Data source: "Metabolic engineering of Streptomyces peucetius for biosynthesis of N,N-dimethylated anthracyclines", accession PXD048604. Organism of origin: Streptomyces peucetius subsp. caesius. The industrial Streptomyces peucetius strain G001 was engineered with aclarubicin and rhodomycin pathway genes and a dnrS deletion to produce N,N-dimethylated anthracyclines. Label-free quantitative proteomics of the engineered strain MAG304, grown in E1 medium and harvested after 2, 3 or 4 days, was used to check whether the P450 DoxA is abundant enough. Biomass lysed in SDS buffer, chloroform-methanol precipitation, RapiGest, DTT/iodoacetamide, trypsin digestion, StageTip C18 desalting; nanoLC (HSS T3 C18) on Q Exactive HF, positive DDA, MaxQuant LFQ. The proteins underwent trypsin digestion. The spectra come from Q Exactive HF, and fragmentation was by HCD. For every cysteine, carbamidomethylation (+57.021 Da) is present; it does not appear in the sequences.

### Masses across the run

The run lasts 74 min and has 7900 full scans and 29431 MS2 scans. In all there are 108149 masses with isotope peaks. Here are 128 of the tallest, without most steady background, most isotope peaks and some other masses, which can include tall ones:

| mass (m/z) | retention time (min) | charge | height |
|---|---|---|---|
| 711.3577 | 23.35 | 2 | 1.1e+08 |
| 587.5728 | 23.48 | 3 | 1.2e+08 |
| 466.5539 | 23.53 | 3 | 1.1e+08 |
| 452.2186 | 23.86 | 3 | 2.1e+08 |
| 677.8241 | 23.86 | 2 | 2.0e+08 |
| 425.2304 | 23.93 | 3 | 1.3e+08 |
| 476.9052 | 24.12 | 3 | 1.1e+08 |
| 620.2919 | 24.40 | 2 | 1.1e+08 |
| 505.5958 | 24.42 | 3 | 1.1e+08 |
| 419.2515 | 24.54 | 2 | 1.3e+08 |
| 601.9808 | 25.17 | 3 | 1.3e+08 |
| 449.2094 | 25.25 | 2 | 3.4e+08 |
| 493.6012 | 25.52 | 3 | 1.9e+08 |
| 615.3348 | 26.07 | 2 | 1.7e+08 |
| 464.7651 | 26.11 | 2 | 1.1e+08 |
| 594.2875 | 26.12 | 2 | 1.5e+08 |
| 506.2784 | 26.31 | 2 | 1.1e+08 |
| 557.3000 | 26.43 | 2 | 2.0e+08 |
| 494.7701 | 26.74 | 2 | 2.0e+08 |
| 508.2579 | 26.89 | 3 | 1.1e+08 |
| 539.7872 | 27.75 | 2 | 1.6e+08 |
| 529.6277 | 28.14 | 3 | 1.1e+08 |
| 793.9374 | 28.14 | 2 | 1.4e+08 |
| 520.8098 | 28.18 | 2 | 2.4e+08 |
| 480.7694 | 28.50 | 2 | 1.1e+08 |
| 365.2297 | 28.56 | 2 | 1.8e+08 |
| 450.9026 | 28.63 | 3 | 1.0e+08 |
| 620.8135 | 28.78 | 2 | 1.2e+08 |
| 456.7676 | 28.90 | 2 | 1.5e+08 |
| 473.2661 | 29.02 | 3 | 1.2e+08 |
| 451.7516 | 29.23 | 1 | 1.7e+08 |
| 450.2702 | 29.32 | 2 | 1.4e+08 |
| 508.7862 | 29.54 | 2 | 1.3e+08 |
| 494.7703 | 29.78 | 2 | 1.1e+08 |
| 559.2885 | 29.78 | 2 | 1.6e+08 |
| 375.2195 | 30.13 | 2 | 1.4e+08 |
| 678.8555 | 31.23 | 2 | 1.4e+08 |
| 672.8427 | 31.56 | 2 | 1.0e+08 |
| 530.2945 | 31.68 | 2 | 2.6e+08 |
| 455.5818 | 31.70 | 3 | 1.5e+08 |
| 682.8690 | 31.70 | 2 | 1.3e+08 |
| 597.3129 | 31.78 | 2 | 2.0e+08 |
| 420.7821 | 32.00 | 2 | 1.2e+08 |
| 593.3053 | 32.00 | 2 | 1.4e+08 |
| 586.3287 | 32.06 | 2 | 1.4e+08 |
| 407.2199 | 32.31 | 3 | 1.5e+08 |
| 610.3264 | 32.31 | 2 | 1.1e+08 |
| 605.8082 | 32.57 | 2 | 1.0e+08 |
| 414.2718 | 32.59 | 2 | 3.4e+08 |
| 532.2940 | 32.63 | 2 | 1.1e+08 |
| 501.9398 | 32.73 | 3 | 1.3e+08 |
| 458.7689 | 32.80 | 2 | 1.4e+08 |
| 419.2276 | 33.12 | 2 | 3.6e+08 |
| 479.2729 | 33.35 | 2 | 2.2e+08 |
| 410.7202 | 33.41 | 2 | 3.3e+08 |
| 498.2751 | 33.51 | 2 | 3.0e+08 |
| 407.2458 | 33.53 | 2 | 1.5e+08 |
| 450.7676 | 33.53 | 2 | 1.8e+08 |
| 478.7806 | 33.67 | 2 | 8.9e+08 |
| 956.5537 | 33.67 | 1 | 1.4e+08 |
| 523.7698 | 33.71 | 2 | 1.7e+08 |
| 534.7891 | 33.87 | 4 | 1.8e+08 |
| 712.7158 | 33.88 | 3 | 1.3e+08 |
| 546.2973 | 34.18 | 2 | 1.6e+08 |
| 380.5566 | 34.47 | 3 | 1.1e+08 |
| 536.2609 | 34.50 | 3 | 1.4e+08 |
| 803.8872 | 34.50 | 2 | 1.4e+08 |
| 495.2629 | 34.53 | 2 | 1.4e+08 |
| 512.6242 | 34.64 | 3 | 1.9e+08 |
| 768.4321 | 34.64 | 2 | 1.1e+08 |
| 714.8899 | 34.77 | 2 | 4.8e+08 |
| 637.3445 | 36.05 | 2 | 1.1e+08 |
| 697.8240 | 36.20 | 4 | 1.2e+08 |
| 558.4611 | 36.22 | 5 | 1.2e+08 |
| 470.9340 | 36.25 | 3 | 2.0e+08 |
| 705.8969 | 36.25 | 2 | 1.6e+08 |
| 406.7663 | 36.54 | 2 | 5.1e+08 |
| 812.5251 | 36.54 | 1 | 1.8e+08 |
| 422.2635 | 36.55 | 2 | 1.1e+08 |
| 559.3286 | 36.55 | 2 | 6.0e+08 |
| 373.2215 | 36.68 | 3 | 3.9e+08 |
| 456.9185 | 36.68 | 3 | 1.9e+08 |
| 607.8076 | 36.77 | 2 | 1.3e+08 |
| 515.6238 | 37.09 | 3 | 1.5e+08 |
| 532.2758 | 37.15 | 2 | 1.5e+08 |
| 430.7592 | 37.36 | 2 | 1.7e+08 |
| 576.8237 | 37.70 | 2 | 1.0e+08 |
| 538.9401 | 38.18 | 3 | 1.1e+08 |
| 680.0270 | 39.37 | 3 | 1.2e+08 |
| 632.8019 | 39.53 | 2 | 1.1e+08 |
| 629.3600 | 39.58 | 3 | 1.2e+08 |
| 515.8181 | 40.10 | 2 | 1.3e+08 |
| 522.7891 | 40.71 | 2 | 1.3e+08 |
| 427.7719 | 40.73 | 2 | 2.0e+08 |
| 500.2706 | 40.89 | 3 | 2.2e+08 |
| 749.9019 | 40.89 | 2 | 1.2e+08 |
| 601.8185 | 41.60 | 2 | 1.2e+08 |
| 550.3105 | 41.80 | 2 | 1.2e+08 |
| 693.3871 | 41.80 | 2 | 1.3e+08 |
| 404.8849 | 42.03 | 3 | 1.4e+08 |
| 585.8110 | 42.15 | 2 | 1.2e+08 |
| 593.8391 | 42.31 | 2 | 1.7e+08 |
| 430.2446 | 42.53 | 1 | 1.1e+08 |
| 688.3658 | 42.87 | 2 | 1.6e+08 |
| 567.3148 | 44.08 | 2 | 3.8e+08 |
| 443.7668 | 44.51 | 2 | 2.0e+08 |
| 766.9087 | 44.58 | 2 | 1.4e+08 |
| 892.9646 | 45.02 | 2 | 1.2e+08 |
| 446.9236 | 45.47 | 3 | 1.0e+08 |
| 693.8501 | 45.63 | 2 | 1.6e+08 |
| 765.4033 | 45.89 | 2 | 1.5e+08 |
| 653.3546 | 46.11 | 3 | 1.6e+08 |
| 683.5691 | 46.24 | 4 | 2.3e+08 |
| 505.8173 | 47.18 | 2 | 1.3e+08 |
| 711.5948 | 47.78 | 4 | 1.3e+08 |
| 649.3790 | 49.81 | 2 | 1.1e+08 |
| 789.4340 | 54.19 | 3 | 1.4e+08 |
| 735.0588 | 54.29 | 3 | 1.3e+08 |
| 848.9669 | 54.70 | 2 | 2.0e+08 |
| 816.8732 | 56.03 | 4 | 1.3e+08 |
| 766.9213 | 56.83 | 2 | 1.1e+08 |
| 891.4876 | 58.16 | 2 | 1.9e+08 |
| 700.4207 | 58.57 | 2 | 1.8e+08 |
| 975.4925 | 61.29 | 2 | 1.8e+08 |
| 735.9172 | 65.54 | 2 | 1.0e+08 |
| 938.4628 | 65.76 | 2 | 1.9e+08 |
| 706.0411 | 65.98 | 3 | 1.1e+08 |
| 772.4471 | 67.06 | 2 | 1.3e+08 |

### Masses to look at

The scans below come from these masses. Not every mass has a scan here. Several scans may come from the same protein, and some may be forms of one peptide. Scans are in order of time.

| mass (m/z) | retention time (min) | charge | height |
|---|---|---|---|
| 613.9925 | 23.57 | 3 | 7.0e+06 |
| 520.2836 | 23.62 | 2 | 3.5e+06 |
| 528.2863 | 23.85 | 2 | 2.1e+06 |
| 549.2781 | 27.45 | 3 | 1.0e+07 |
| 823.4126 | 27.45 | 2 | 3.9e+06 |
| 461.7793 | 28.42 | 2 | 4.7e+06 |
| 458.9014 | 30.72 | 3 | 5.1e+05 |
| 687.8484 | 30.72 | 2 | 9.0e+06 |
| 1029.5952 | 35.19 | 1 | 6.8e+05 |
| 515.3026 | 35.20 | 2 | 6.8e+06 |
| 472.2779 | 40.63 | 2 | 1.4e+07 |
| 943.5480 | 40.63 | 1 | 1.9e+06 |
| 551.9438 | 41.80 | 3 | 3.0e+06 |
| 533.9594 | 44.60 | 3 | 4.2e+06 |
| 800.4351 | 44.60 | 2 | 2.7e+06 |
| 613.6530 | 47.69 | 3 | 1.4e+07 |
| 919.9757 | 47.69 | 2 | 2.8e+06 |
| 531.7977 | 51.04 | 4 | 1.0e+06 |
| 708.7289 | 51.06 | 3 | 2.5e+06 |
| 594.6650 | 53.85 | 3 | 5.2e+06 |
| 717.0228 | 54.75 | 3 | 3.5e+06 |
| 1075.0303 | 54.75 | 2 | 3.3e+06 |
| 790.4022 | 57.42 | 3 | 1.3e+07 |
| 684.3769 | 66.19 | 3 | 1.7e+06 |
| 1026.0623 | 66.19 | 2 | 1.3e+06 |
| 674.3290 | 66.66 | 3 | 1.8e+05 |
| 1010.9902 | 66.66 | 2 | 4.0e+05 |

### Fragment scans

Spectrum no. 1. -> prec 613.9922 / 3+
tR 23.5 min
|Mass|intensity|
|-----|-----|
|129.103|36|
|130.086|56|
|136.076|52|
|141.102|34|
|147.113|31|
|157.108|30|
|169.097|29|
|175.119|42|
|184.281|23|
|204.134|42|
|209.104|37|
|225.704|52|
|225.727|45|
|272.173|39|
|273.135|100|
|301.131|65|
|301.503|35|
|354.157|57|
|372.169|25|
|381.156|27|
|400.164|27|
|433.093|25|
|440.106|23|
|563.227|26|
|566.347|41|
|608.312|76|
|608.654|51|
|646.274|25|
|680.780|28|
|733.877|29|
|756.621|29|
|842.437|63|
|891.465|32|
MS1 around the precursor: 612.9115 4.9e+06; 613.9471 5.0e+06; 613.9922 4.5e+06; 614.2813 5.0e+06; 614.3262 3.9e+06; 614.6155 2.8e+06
Interpreted peaks: -
Call: unknown

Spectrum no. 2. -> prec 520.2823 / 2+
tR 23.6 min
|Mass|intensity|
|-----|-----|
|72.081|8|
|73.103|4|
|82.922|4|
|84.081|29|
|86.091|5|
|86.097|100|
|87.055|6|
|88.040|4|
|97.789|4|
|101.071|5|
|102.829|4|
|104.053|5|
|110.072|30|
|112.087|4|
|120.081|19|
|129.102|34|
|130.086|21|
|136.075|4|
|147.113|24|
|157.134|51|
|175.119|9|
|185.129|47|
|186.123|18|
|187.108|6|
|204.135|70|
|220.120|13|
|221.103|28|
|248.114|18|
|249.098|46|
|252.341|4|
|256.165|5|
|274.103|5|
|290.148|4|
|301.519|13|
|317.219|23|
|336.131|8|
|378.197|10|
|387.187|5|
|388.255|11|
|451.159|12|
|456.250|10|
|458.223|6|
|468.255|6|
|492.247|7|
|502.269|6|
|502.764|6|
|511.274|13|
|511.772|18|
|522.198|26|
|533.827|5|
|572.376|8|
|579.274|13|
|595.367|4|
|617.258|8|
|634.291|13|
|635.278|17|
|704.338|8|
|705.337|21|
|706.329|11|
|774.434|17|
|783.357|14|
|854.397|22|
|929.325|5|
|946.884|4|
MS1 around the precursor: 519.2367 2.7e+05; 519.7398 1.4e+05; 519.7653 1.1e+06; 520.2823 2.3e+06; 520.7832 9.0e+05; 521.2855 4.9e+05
Interpreted peaks:
84.081,immonium K-NH3
86.097,immonium L/I
88.040,immonium D
101.071,a1+
110.072,immonium H
129.102,y1-H2O+
130.086,y1-NH3+
147.113,y1+
157.134,internal-AL-CO
185.129,internal-AL
186.123,y2-H2O+
187.108,y2-NH3+
204.135,y2+
248.114,b2-H2O+
249.098,b2-NH3+
256.165,internal-ALA
274.103,internal-SDA
317.219,y3+
336.131,b3-NH3+
387.187,internal-SDAL
388.255,y4+
451.159,b4-NH3+
456.250,y9++
511.274,precursor-H2O++
511.772,precursor-NH3++
522.198,b5-NH3+
572.376,y6+
634.291,b6-H2O+
635.278,b6-NH3+
705.337,b7-H2O+
774.434,y8+
Call: QHSDALAIGK
Chance of being right: 99%
Protein: 3-hydroxyacyl-CoA dehydrogenase NAD-binding domain-containing protein (OGH68_29135, A0ABY6IHF2)

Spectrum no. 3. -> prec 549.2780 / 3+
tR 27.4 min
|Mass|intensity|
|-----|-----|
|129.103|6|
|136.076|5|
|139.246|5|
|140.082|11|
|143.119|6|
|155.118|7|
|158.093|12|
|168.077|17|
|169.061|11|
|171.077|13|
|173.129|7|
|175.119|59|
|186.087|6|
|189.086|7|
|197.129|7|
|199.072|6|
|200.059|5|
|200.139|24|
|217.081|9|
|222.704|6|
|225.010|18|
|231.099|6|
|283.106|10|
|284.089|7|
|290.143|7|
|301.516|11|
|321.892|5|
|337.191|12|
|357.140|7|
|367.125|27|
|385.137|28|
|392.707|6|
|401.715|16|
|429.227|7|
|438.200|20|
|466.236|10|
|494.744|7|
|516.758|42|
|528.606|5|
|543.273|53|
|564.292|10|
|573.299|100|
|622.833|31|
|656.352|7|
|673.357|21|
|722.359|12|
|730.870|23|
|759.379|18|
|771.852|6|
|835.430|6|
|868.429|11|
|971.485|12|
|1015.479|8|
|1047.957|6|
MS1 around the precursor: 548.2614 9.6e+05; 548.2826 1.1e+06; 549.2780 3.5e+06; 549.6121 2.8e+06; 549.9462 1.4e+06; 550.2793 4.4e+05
Interpreted peaks:
158.093,a2+
168.077,b2-H2O+
169.061,b2-NH3+
175.119,y1+
186.087,b2+
189.086,internal-DT-CO
199.072,internal-DT-H2O
217.081,internal-DT
231.099,internal-TE
283.106,b3-H2O+
284.089,b3-NH3+
290.143,y2+
337.191,y5++
385.137,b4-NH3+
392.707,y6-H2O++
401.715,y6++
466.236,y7++
516.758,y8++
543.273,precursor-H2O+++
564.292,y9-H2O++
573.299,y9++
622.833,y10++
656.352,y5-NH3+
673.357,y11++
722.359,y12-NH3++
730.870,y12++
759.379,y13++
1015.479,y8-NH3+
Call: QGDTVLTEEQVRDR
Chance of being right: 99%
Protein: 3-hydroxyacyl-CoA dehydrogenase NAD-binding domain-containing protein (OGH68_29135, A0ABY6IHF2)

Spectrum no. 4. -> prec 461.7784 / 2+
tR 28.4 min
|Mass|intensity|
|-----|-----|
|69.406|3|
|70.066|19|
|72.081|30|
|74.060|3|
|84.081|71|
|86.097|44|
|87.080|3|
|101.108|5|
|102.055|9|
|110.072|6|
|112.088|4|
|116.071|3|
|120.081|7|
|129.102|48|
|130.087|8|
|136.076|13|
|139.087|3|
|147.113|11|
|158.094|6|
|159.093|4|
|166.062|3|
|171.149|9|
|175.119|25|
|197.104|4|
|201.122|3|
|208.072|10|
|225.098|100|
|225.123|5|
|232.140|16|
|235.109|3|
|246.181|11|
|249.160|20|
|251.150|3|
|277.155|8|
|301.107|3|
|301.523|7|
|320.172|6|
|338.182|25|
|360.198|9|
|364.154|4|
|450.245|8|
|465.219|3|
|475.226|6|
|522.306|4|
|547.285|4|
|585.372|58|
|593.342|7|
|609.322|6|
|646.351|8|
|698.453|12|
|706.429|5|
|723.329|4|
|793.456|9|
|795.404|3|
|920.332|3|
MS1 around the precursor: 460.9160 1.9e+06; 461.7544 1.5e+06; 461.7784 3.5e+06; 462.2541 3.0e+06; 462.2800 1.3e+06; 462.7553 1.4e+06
Interpreted peaks:
70.066,immonium P
72.081,immonium V
74.060,immonium T
86.097,immonium L/I
110.072,immonium H
112.088,immonium R-NH3
158.094,y1-NH3+
175.119,y1+
197.104,a2+
201.122,internal-VT
225.098,b2+
251.150,internal-HI
320.172,b3-H2O+
338.182,b3+
585.372,y5+
698.453,y6+
Call: SHIPVTIR
Chance of being right: 90%
Protein: 1-acyl-sn-glycerol-3-phosphate acyltransferase (OGH68_04245, A0ABY6I4E0)

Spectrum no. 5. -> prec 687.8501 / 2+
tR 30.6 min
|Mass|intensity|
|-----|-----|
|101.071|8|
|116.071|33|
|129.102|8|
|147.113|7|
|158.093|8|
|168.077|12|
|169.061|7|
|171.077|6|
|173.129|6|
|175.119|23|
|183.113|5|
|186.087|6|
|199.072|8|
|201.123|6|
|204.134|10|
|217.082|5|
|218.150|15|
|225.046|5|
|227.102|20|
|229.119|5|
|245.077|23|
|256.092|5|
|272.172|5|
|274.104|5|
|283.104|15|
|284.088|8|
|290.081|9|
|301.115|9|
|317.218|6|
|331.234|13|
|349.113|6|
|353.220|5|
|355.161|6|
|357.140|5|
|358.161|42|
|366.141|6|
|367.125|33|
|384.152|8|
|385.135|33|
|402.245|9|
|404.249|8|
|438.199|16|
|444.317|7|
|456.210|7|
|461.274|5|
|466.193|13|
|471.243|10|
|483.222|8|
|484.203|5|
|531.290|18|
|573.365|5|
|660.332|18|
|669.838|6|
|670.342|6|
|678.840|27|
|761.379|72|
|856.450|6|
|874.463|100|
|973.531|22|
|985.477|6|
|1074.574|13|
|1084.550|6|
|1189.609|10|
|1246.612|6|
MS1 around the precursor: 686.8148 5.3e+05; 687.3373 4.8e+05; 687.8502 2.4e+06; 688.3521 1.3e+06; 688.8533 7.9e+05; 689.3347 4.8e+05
Interpreted peaks:
101.071,a1+
158.093,a2+
168.077,b2-H2O+
169.061,b2-NH3+
173.129,internal-TV-CO
175.119,y1+
183.113,internal-TV-H2O
186.087,b2+
199.072,internal-DT-H2O
201.123,internal-TV
217.082,internal-DT
256.092,internal-GDT-H2O
274.104,internal-GDT
283.104,b3-H2O+
284.088,b3-NH3+
301.115,b3+
384.152,b4-H2O+
385.135,b4-NH3+
402.245,y3+
483.222,b5-H2O+
484.203,b5-NH3+
531.290,y4+
660.332,y5+
678.840,precursor-H2O++
761.379,y6+
856.450,y7-H2O+
874.463,y7+
973.531,y8+
1074.574,y9+
1189.609,y10+
Call: QGDTVLTEEQVR
Chance of being right: 99%
Protein: 3-hydroxyacyl-CoA dehydrogenase NAD-binding domain-containing protein (OGH68_29135, A0ABY6IHF2)

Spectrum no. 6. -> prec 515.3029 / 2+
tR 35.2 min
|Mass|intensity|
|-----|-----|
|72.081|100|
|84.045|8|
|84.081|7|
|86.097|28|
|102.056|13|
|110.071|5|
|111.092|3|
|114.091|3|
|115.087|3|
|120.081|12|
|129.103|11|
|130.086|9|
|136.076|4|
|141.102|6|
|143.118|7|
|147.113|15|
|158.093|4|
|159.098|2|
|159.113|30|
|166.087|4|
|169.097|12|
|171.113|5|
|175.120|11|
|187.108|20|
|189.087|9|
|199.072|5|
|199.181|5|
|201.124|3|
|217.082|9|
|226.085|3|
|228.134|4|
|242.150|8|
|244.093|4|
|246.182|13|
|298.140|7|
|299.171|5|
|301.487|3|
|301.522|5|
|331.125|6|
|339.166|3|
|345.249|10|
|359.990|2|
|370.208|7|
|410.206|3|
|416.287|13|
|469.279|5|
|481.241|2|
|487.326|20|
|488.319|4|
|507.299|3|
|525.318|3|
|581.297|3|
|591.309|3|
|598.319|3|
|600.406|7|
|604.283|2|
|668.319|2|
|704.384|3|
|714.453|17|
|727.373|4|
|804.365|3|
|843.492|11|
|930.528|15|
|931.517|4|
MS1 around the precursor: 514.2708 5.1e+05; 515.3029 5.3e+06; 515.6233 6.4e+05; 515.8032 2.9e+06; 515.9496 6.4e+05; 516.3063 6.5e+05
Interpreted peaks:
72.081,immonium V
84.045,immonium E-H2O
84.081,immonium K-NH3
86.097,immonium L/I
102.056,immonium E
129.103,y1-H2O+
130.086,y1-NH3+
143.118,internal-AV-CO
147.113,y1+
159.113,a2+
169.097,b2-H2O+
171.113,internal-AV
187.108,b2+
189.087,internal-SE-CO
199.072,internal-SE-H2O
217.082,internal-SE
228.134,internal-NL
242.150,internal-AAV
244.093,internal-EN
246.182,y2+
298.140,b3-H2O+
299.171,internal-NLA
331.125,internal-SEN
345.249,y3+
370.208,internal-NLAA
416.287,y4+
487.326,y5+
600.406,y6+
668.319,b7-NH3+
714.453,y7+
843.492,y8+
930.528,y9+
Call: VSENLAAVVK
Chance of being right: 99%
Protein: 3-hydroxyacyl-CoA dehydrogenase NAD-binding domain-containing protein (OGH68_29135, A0ABY6IHF2)

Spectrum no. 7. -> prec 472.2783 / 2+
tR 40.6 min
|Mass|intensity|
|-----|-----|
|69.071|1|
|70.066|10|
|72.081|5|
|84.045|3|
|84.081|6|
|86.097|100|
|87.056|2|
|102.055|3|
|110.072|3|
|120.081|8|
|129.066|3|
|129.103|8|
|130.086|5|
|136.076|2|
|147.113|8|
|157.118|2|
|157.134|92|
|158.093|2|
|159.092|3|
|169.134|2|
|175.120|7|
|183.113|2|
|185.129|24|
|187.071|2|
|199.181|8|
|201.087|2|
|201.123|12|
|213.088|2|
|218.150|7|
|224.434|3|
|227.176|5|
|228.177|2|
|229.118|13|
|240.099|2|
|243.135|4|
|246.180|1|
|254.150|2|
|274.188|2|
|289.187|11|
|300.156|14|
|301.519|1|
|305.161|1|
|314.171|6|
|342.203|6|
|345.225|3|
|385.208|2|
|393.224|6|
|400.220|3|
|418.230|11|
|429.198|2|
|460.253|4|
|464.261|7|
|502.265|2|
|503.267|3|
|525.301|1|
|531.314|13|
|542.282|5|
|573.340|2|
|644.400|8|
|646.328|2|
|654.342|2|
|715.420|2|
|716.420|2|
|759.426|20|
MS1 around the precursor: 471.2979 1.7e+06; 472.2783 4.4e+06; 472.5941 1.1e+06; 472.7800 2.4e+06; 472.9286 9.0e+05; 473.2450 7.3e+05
Interpreted peaks:
84.045,immonium E-H2O
84.081,immonium K-NH3
86.097,immonium L/I
102.055,immonium E
129.103,y1-H2O+
130.086,y1-NH3+
147.113,y1+
157.134,a2+
185.129,b2+
199.181,internal-II-CO
201.087,internal-EA
201.123,y2-NH3+
218.150,y2+
227.176,internal-II
228.177,internal-II 13C
229.118,internal-LD
243.135,internal-IE
289.187,y3+
300.156,b3+
314.171,internal-IEA
342.203,internal-LDI
385.208,internal-IEAA
400.220,y4-H2O+
418.230,y4+
531.314,y5+
644.400,y6+
759.426,y7+
Call: ALDIIEAAK
Chance of being right: 99%
Protein: 3-hydroxyacyl-CoA dehydrogenase NAD-binding domain-containing protein (OGH68_29135, A0ABY6IHF2)

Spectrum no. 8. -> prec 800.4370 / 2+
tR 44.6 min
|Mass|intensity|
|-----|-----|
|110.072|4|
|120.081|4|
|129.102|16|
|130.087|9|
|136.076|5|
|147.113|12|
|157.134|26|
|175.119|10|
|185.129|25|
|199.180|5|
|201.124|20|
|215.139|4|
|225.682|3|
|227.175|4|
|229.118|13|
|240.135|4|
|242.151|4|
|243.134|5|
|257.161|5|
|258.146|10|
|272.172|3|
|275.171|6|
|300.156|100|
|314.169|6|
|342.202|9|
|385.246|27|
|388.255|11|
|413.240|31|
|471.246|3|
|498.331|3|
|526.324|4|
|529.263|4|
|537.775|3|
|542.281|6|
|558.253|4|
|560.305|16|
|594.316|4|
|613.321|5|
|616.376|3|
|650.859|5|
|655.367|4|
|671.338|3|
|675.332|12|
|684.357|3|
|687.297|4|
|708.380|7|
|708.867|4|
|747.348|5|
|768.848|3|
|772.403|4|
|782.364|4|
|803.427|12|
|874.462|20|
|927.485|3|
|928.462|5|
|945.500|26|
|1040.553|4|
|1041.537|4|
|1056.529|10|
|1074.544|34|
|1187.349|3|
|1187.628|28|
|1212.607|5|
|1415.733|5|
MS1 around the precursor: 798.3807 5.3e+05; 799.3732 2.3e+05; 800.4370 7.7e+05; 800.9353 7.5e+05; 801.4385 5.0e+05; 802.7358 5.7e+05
Relative to scan 7, the neutral mass is about 656.32 Da heavier. The peaks in common include that scan's b2+, b3+ and y1+. Moved by the same mass: scan 7's y2+ to 874.462 (y8+ here), y3+ to 945.500 (y9+ here), y4+ to 1074.544 (y10+ here), y5+ to 1187.628 (y11+ here), y7+ to 1415.733 (y13+ here).
Interpreted peaks:
129.102,y1-H2O+
130.087,y1-NH3+
147.113,y1+
157.134,a2+
185.129,b2+
199.180,internal-II-CO
201.124,internal-LD-CO
215.139,internal-IE-CO
227.175,internal-II
229.118,internal-LD
242.151,internal-LQ
243.134,internal-IE
257.161,y2-H2O+
258.146,y2-NH3+
275.171,y2+
300.156,b3+
314.169,internal-IEA
342.202,internal-LDI
385.246,a4+
388.255,y3+
413.240,b4+
471.246,internal-DIIE
498.331,a5+
526.324,b5+
529.263,y10-NH3++
537.775,y10++
560.305,y5+
594.316,y11++
650.859,y12++
655.367,b6+
675.332,y6+
803.427,y7+
874.462,y8+
927.485,y9-H2O+
945.500,y9+
1040.553,b10+
1056.529,y10-H2O+
1074.544,y10+
1187.628,y11+
1212.607,b12+
1415.733,y13+
Call: ALDIIEAAKDGDLQK
Chance of being right: 99%
Protein: 3-hydroxyacyl-CoA dehydrogenase NAD-binding domain-containing protein (OGH68_29135, A0ABY6IHF2)

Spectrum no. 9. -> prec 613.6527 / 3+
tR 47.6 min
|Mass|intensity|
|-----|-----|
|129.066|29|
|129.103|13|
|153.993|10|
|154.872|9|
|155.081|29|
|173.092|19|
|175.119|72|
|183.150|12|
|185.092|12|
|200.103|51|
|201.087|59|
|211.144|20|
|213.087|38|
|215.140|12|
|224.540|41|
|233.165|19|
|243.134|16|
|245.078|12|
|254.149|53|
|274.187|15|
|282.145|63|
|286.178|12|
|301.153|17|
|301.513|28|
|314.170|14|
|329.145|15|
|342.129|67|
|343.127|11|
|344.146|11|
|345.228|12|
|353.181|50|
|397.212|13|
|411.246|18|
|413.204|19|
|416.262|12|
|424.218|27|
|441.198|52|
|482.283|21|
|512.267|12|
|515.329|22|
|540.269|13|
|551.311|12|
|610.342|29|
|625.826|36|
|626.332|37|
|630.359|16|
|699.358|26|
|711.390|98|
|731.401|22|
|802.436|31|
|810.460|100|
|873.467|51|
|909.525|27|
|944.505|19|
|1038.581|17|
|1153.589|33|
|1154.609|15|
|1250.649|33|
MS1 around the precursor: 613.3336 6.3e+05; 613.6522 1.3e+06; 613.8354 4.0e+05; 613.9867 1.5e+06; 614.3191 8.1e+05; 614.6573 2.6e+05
Interpreted peaks:
129.066,b2+
175.119,y1+
200.103,b3+
274.187,y2+
314.170,internal-AEL
329.145,b4+
342.129,internal-PDE
344.146,internal-DEV
411.246,y3+
424.218,b5-H2O+
441.198,internal-PDEV
482.283,y4+
540.269,internal-PDEVV
610.342,y5+
625.826,y11++
626.332,y11++ 13C
699.358,y12++
711.390,y6+
810.460,y7+
909.525,y8+
1153.589,y10+
1250.649,y11+
Call: GAAELFPDEVVTQAHVR
Chance of being right: 99%
Protein: 3-hydroxyacyl-CoA dehydrogenase NAD-binding domain-containing protein (OGH68_29135, A0ABY6IHF2)

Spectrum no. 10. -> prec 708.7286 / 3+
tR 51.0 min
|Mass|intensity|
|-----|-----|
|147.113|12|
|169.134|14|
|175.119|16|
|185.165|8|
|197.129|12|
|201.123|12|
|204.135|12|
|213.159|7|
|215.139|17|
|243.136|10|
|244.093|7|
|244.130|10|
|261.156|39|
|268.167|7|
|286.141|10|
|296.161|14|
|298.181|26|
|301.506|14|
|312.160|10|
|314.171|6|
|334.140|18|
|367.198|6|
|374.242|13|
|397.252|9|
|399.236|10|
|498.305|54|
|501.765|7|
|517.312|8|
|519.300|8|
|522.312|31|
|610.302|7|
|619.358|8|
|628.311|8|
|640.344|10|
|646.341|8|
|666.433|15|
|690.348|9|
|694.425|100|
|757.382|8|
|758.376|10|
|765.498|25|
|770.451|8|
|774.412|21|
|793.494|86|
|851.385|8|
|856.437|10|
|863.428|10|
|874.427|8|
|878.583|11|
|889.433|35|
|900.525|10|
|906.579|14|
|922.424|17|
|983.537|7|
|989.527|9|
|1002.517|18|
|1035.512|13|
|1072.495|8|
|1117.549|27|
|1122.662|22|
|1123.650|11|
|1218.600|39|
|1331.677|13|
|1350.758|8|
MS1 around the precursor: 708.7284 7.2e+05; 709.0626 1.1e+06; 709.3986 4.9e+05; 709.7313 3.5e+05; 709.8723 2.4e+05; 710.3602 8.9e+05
Interpreted peaks:
147.113,y1+
169.134,internal-VP-CO
185.165,internal-VL-CO
197.129,internal-VP
213.159,internal-VL
215.139,internal-LT
243.136,internal-LE
244.093,internal-DQ
244.130,y2-H2O+
298.181,b5++
397.252,b7++
399.236,b3+
498.305,b4+
501.765,y8++
517.312,y4+
646.341,y5+
666.433,a6+
694.425,b6+
757.382,y6-NH3+
765.498,a7+
774.412,y6+
793.494,b7+
878.583,a8+
889.433,y7+
906.579,b8+
989.527,b17++
1002.517,y8+
1117.549,y9+
1122.662,b10+
1218.600,y10+
1331.677,y11+
1350.758,b12+
Call: RLEVPVVLTDIDQERVDK
Chance of being right: 99%
Protein: 3-hydroxyacyl-CoA dehydrogenase NAD-binding domain-containing protein (OGH68_29135, A0ABY6IHF2)

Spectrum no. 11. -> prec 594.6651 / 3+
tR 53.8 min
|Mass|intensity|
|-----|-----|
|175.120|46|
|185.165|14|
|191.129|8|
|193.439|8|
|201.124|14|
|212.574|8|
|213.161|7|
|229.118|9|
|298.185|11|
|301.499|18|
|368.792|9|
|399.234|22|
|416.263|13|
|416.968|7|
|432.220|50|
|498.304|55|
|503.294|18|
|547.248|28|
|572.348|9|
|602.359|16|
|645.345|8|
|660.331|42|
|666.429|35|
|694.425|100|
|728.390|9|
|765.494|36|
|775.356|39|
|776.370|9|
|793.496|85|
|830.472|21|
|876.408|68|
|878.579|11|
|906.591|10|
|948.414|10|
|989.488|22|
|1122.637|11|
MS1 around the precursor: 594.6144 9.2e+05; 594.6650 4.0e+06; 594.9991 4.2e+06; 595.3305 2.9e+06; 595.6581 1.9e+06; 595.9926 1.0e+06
Compared with scan 10, the neutral mass is about 342.19 Da lighter. Shared peaks include that scan's b3+, b4+, b5++, b6+, b7+, b8+ and b10+. Moved by the same mass: that scan's y4+ to 175.120 (y1+ here), y6+ to 432.220 (y3+ here), y7+ to 547.248 (y4+ here), y8+ to 660.331 (y5+ here), y9+ to 775.356 (y6+ here).
Interpreted peaks:
175.120,y1+
185.165,internal-VL-CO
201.124,internal-EV-CO
213.161,internal-VL
229.118,internal-EV
298.185,b5++
399.234,b3+
432.220,y3+
498.304,b4+
547.248,y4+
660.331,y5+
666.429,a6+
694.425,b6+
765.494,a7+
775.356,y6+
793.496,b7+
876.408,y7+
878.579,a8+
906.591,b8+
989.488,y8+
1122.637,b10+
Call: RLEVPVVLTDIDQER
Chance of being right: 99%
Protein: 3-hydroxyacyl-CoA dehydrogenase NAD-binding domain-containing protein (OGH68_29135, A0ABY6IHF2)
Probably mixed in: QKPASEEAIDLVSGALR (3+, m/z 595.33): y4+ 416.263, y5+ 503.294, y6+ 602.359, y8+ 830.472

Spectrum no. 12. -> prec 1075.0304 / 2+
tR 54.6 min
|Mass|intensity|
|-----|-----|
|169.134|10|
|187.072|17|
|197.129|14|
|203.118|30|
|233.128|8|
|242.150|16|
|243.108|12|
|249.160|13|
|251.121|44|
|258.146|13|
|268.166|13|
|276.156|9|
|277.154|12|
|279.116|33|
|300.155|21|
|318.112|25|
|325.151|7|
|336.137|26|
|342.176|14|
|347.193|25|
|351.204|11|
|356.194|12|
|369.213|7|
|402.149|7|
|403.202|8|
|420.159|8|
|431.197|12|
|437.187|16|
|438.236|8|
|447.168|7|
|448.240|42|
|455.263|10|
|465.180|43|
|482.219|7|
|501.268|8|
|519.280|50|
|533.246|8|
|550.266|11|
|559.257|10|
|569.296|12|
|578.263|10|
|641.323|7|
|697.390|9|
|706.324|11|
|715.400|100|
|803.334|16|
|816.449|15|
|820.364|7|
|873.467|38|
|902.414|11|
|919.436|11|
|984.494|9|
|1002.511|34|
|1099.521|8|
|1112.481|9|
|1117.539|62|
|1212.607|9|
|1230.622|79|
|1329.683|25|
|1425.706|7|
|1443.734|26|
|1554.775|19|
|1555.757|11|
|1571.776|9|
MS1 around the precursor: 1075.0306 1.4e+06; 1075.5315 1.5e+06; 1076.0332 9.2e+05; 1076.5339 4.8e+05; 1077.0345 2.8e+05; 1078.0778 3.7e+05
Interpreted peaks:
169.134,internal-PV-CO
187.072,internal-GE
197.129,internal-PV
242.150,internal-IQ
243.108,internal-QN
251.121,a2+
258.146,y2-H2O+
268.166,internal-PVA
276.156,y2+
279.116,b2+
300.155,internal-GEI
318.112,internal-MGE
336.137,b3+
342.176,internal-QNV
347.193,y3+
356.194,internal-IQN
369.213,internal-TPVA
431.197,internal-MGEI
437.187,a4+
447.168,b4-H2O+
448.240,y4+
455.263,internal-IQNV
465.180,b4+
501.268,y5-H2O+
519.280,y5+
550.266,y11-H2O++
569.296,internal-PVATAE
578.263,b5+
697.390,y7-H2O+
706.324,b6+
715.400,y7+
803.334,b7-NH3+
816.449,y8+
820.364,b7+
873.467,y9+
902.414,b8-NH3+
919.436,b8+
984.494,y10-H2O+
1002.511,y10+
1099.521,y11-H2O+
1117.539,y11+
1212.607,y12-H2O+
1230.622,y12+
1329.683,y13+
1443.734,y14+
1554.775,y15-NH3+
Call: FMGEIQNVIDEGTPVATAEK
Chance of being right: 99%
Protein: 3-hydroxyacyl-CoA dehydrogenase NAD-binding domain-containing protein (OGH68_29135, A0ABY6IHF2)

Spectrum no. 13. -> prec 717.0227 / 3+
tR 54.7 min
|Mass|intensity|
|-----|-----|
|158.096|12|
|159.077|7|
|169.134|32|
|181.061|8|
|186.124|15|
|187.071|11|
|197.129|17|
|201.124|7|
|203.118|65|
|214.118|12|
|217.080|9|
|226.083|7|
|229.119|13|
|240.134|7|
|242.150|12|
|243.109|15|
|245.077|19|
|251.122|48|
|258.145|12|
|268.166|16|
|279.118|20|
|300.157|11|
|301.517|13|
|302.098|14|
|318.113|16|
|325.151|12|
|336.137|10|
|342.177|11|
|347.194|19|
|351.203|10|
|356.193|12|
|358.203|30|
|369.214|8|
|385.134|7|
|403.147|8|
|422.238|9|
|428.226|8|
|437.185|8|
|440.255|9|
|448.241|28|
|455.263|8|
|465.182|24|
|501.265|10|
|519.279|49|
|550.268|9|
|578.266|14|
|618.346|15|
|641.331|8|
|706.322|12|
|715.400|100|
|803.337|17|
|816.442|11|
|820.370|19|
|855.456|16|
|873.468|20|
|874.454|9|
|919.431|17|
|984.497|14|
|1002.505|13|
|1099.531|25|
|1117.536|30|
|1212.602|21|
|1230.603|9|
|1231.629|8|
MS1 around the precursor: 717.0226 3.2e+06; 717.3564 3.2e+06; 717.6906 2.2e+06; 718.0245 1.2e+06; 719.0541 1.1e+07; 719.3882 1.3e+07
The same neutral mass as scan 12, at another charge and at about the same time. The peaks in common include that scan's y3+, y4+, y5+, y7+, y8+, y9+, y10+ and y11+.
Interpreted peaks:
159.077,internal-GT
169.134,internal-PV-CO
186.124,internal-NV-CO
187.071,internal-GE
197.129,internal-PV
201.124,internal-ID-CO
214.118,internal-NV
217.080,internal-DE-CO
229.119,internal-ID
242.150,internal-IQ
243.109,internal-QN
245.077,internal-DE
251.122,a2+
258.145,y2-H2O+
268.166,internal-PVA
279.118,b2+
300.157,internal-GEI
302.098,internal-DEG
318.113,internal-MGE
336.137,b3+
342.177,internal-QNV
347.194,y3+
356.193,internal-IQN
358.203,y7++
369.214,internal-TPVA
403.147,internal-DEGT
428.226,y9-H2O++
437.185,a4+
448.241,y4+
455.263,internal-IQNV
465.182,b4+
501.265,y5-H2O+
519.279,y5+
550.268,y11-H2O++
578.266,b5+
618.346,y6+
706.322,b6+
715.400,y7+
803.337,b7-NH3+
816.442,y8+
820.370,b7+
855.456,y9-H2O+
873.468,y9+
919.431,b8+
984.497,y10-H2O+
1002.505,y10+
1099.531,y11-H2O+
1117.536,y11+
1212.602,y12-H2O+
Call: FMGEIQNVIDEGTPVATAEK
Chance of being right: 99%
Protein: 3-hydroxyacyl-CoA dehydrogenase NAD-binding domain-containing protein (OGH68_29135, A0ABY6IHF2)

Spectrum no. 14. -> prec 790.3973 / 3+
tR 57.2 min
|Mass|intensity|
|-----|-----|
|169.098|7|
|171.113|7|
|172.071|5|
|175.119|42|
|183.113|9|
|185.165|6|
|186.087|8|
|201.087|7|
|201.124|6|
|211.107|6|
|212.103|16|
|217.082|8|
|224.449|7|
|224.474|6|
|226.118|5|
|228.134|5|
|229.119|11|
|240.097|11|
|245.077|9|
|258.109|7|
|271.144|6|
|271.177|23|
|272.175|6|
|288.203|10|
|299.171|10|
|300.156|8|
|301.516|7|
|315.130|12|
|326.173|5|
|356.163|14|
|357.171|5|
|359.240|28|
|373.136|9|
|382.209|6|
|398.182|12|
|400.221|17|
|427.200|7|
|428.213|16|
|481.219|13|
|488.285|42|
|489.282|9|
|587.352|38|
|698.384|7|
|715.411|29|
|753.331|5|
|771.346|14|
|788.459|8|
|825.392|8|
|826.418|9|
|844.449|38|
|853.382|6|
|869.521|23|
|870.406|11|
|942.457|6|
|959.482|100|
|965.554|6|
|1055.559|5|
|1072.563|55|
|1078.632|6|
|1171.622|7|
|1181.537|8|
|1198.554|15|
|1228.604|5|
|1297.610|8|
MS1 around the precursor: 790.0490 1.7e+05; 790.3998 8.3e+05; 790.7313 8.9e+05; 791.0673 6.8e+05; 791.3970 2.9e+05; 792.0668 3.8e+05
Interpreted peaks: -
Call: none found

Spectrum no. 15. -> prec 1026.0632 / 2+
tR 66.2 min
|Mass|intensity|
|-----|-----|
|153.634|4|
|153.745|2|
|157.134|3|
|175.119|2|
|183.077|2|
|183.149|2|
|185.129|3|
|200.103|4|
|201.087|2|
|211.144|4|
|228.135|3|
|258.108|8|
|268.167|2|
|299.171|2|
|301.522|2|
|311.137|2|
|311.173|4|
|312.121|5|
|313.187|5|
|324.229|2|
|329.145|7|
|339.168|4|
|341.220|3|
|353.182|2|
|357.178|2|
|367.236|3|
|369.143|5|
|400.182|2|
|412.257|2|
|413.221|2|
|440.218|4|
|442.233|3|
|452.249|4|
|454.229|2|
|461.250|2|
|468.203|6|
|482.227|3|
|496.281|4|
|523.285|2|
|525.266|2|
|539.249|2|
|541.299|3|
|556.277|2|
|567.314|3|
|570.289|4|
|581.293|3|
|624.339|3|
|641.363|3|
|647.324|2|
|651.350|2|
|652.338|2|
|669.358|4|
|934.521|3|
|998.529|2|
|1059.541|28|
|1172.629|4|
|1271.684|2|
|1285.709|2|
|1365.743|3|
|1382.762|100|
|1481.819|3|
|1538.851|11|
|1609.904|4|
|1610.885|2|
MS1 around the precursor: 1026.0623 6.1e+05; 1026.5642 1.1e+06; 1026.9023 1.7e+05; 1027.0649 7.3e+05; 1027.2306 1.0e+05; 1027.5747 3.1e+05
Interpreted peaks:
157.134,a2+
175.119,y1+
183.077,internal-EA-H2O
183.149,internal-PL-CO
185.129,b2+
200.103,internal-AQ
201.087,internal-EA
211.144,internal-PL
228.135,internal-AGV
258.108,internal-QE
311.137,internal-AQE-H2O
313.187,b3+
324.229,internal-PLI
329.145,internal-AQE
357.178,internal-EAGV
367.236,internal-GVPL
400.182,internal-AQEA
413.221,internal-IPMA
442.233,b4+
461.250,y4+
570.289,b6+
641.363,a7+
647.324,y5+
651.350,b7-H2O+
669.358,b7+
1059.541,y9+
1172.629,y10+
1285.709,y11+
1365.743,y12-NH3+
1382.762,y12+
1481.819,y13+
1538.851,y14+
Call: LAQEAGVPLIPMALWGTQR
Chance of being right: 99%
Protein: 1-acyl-sn-glycerol-3-phosphate acyltransferase (OGH68_04245, A0ABY6I4E0)

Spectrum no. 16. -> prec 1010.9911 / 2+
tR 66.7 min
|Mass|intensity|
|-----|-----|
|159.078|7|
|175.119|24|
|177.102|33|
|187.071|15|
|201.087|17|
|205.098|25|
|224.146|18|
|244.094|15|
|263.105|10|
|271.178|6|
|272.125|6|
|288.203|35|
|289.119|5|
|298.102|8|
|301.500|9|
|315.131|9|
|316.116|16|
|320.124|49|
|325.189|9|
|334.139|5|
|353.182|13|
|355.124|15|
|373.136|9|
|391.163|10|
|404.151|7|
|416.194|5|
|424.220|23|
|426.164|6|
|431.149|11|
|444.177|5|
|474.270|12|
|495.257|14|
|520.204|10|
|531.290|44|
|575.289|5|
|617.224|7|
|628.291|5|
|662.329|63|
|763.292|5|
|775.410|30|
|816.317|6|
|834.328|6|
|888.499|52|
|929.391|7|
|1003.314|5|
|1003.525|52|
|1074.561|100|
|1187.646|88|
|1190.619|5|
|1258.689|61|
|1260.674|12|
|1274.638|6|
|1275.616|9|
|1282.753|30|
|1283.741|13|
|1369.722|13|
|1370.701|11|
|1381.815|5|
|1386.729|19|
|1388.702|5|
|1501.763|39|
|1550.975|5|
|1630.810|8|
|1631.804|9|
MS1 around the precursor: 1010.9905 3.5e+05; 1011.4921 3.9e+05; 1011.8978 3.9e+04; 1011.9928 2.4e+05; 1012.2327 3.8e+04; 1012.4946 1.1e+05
Interpreted peaks:
159.078,internal-DA-CO
175.119,y1+
177.102,a2+
187.071,internal-DA
201.087,internal-AE
205.098,b2+
244.094,internal-DQ
263.105,internal-FD
271.178,y2-NH3+
288.203,y2+
298.102,internal-DAE-H2O
315.131,internal-DQA
316.116,internal-DAE
320.124,b3+
334.139,internal-FDA
355.124,internal-EDQ-H2O
373.136,internal-EDQ
391.163,b4+
474.270,y4+
520.204,b5+
531.290,y5+
617.224,b6-H2O+
662.329,y6+
763.292,b7+
775.410,y7+
816.317,b8-H2O+
834.328,b8+
888.499,y8+
929.391,b9-H2O+
1003.525,y9+
1074.561,y10+
1187.646,y11+
1258.689,y12+
1369.722,y13-NH3+
1386.729,y13+
1501.763,y14+
1630.810,y15+
1631.804,y15+ 13C
Call: GFDAEDQALADLIMGGELR
Chance of being right: 99%
Protein: 3-hydroxyacyl-CoA dehydrogenase NAD-binding domain-containing protein (OGH68_29135, A0ABY6IHF2)

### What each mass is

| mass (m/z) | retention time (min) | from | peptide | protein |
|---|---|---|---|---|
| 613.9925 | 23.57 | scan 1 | not assigned | - |
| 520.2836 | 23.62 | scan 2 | QHSDALAIGK | 3-hydroxyacyl-CoA dehydrogenase NAD-binding domain-containing protein (A0ABY6IHF2) |
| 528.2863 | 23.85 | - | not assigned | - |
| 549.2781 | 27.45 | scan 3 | QGDTVLTEEQVRDR | 3-hydroxyacyl-CoA dehydrogenase NAD-binding domain-containing protein (A0ABY6IHF2) |
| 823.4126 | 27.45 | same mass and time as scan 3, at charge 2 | QGDTVLTEEQVRDR | 3-hydroxyacyl-CoA dehydrogenase NAD-binding domain-containing protein (A0ABY6IHF2) |
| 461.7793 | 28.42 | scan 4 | SHIPVTIR | 1-acyl-sn-glycerol-3-phosphate acyltransferase (A0ABY6I4E0) |
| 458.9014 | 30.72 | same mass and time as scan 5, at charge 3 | QGDTVLTEEQVR | 3-hydroxyacyl-CoA dehydrogenase NAD-binding domain-containing protein (A0ABY6IHF2) |
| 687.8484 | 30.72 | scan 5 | QGDTVLTEEQVR | 3-hydroxyacyl-CoA dehydrogenase NAD-binding domain-containing protein (A0ABY6IHF2) |
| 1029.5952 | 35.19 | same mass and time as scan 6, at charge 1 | VSENLAAVVK | 3-hydroxyacyl-CoA dehydrogenase NAD-binding domain-containing protein (A0ABY6IHF2) |
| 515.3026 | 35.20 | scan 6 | VSENLAAVVK | 3-hydroxyacyl-CoA dehydrogenase NAD-binding domain-containing protein (A0ABY6IHF2) |
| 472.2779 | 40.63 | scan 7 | ALDIIEAAK | 3-hydroxyacyl-CoA dehydrogenase NAD-binding domain-containing protein (A0ABY6IHF2) |
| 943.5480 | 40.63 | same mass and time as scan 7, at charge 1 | ALDIIEAAK | 3-hydroxyacyl-CoA dehydrogenase NAD-binding domain-containing protein (A0ABY6IHF2) |
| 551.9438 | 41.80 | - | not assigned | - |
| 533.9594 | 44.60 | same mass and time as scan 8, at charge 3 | ALDIIEAAKDGDLQK | 3-hydroxyacyl-CoA dehydrogenase NAD-binding domain-containing protein (A0ABY6IHF2) |
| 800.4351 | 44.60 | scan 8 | ALDIIEAAKDGDLQK | 3-hydroxyacyl-CoA dehydrogenase NAD-binding domain-containing protein (A0ABY6IHF2) |
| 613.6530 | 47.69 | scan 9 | GAAELFPDEVVTQAHVR | 3-hydroxyacyl-CoA dehydrogenase NAD-binding domain-containing protein (A0ABY6IHF2) |
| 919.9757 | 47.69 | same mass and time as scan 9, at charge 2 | GAAELFPDEVVTQAHVR | 3-hydroxyacyl-CoA dehydrogenase NAD-binding domain-containing protein (A0ABY6IHF2) |
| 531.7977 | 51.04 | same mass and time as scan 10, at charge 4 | RLEVPVVLTDIDQERVDK | 3-hydroxyacyl-CoA dehydrogenase NAD-binding domain-containing protein (A0ABY6IHF2) |
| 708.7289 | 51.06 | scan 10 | RLEVPVVLTDIDQERVDK | 3-hydroxyacyl-CoA dehydrogenase NAD-binding domain-containing protein (A0ABY6IHF2) |
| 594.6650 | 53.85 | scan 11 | RLEVPVVLTDIDQER | 3-hydroxyacyl-CoA dehydrogenase NAD-binding domain-containing protein (A0ABY6IHF2) |
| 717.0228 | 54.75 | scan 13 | FMGEIQNVIDEGTPVATAEK | 3-hydroxyacyl-CoA dehydrogenase NAD-binding domain-containing protein (A0ABY6IHF2) |
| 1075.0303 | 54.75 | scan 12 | FMGEIQNVIDEGTPVATAEK | 3-hydroxyacyl-CoA dehydrogenase NAD-binding domain-containing protein (A0ABY6IHF2) |
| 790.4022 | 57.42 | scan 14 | not assigned | - |
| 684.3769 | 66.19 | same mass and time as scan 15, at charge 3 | LAQEAGVPLIPMALWGTQR | 1-acyl-sn-glycerol-3-phosphate acyltransferase (A0ABY6I4E0) |
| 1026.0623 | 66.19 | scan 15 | LAQEAGVPLIPMALWGTQR | 1-acyl-sn-glycerol-3-phosphate acyltransferase (A0ABY6I4E0) |
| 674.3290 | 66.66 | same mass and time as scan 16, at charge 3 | GFDAEDQALADLIMGGELR | 3-hydroxyacyl-CoA dehydrogenase NAD-binding domain-containing protein (A0ABY6IHF2) |
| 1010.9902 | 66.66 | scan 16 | GFDAEDQALADLIMGGELR | 3-hydroxyacyl-CoA dehydrogenase NAD-binding domain-containing protein (A0ABY6IHF2) |

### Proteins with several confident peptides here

- Scans 2, 3, 5, 6, 7, 8, 9, 10, 11, 12, 13 and 16: 11 peptides of 3-hydroxyacyl-CoA dehydrogenase NAD-binding domain-containing protein (OGH68_29135, A0ABY6IHF2). These scans cover residues 10-26, 104-113, 277-310, 360-377, 533-552, 592-601 and 627-640 of its 709 residues.
- Scans 4 and 15: 2 peptides of 1-acyl-sn-glycerol-3-phosphate acyltransferase (OGH68_04245, A0ABY6I4E0). These scans cover residues 136-154 and 167-174 of its 240 residues.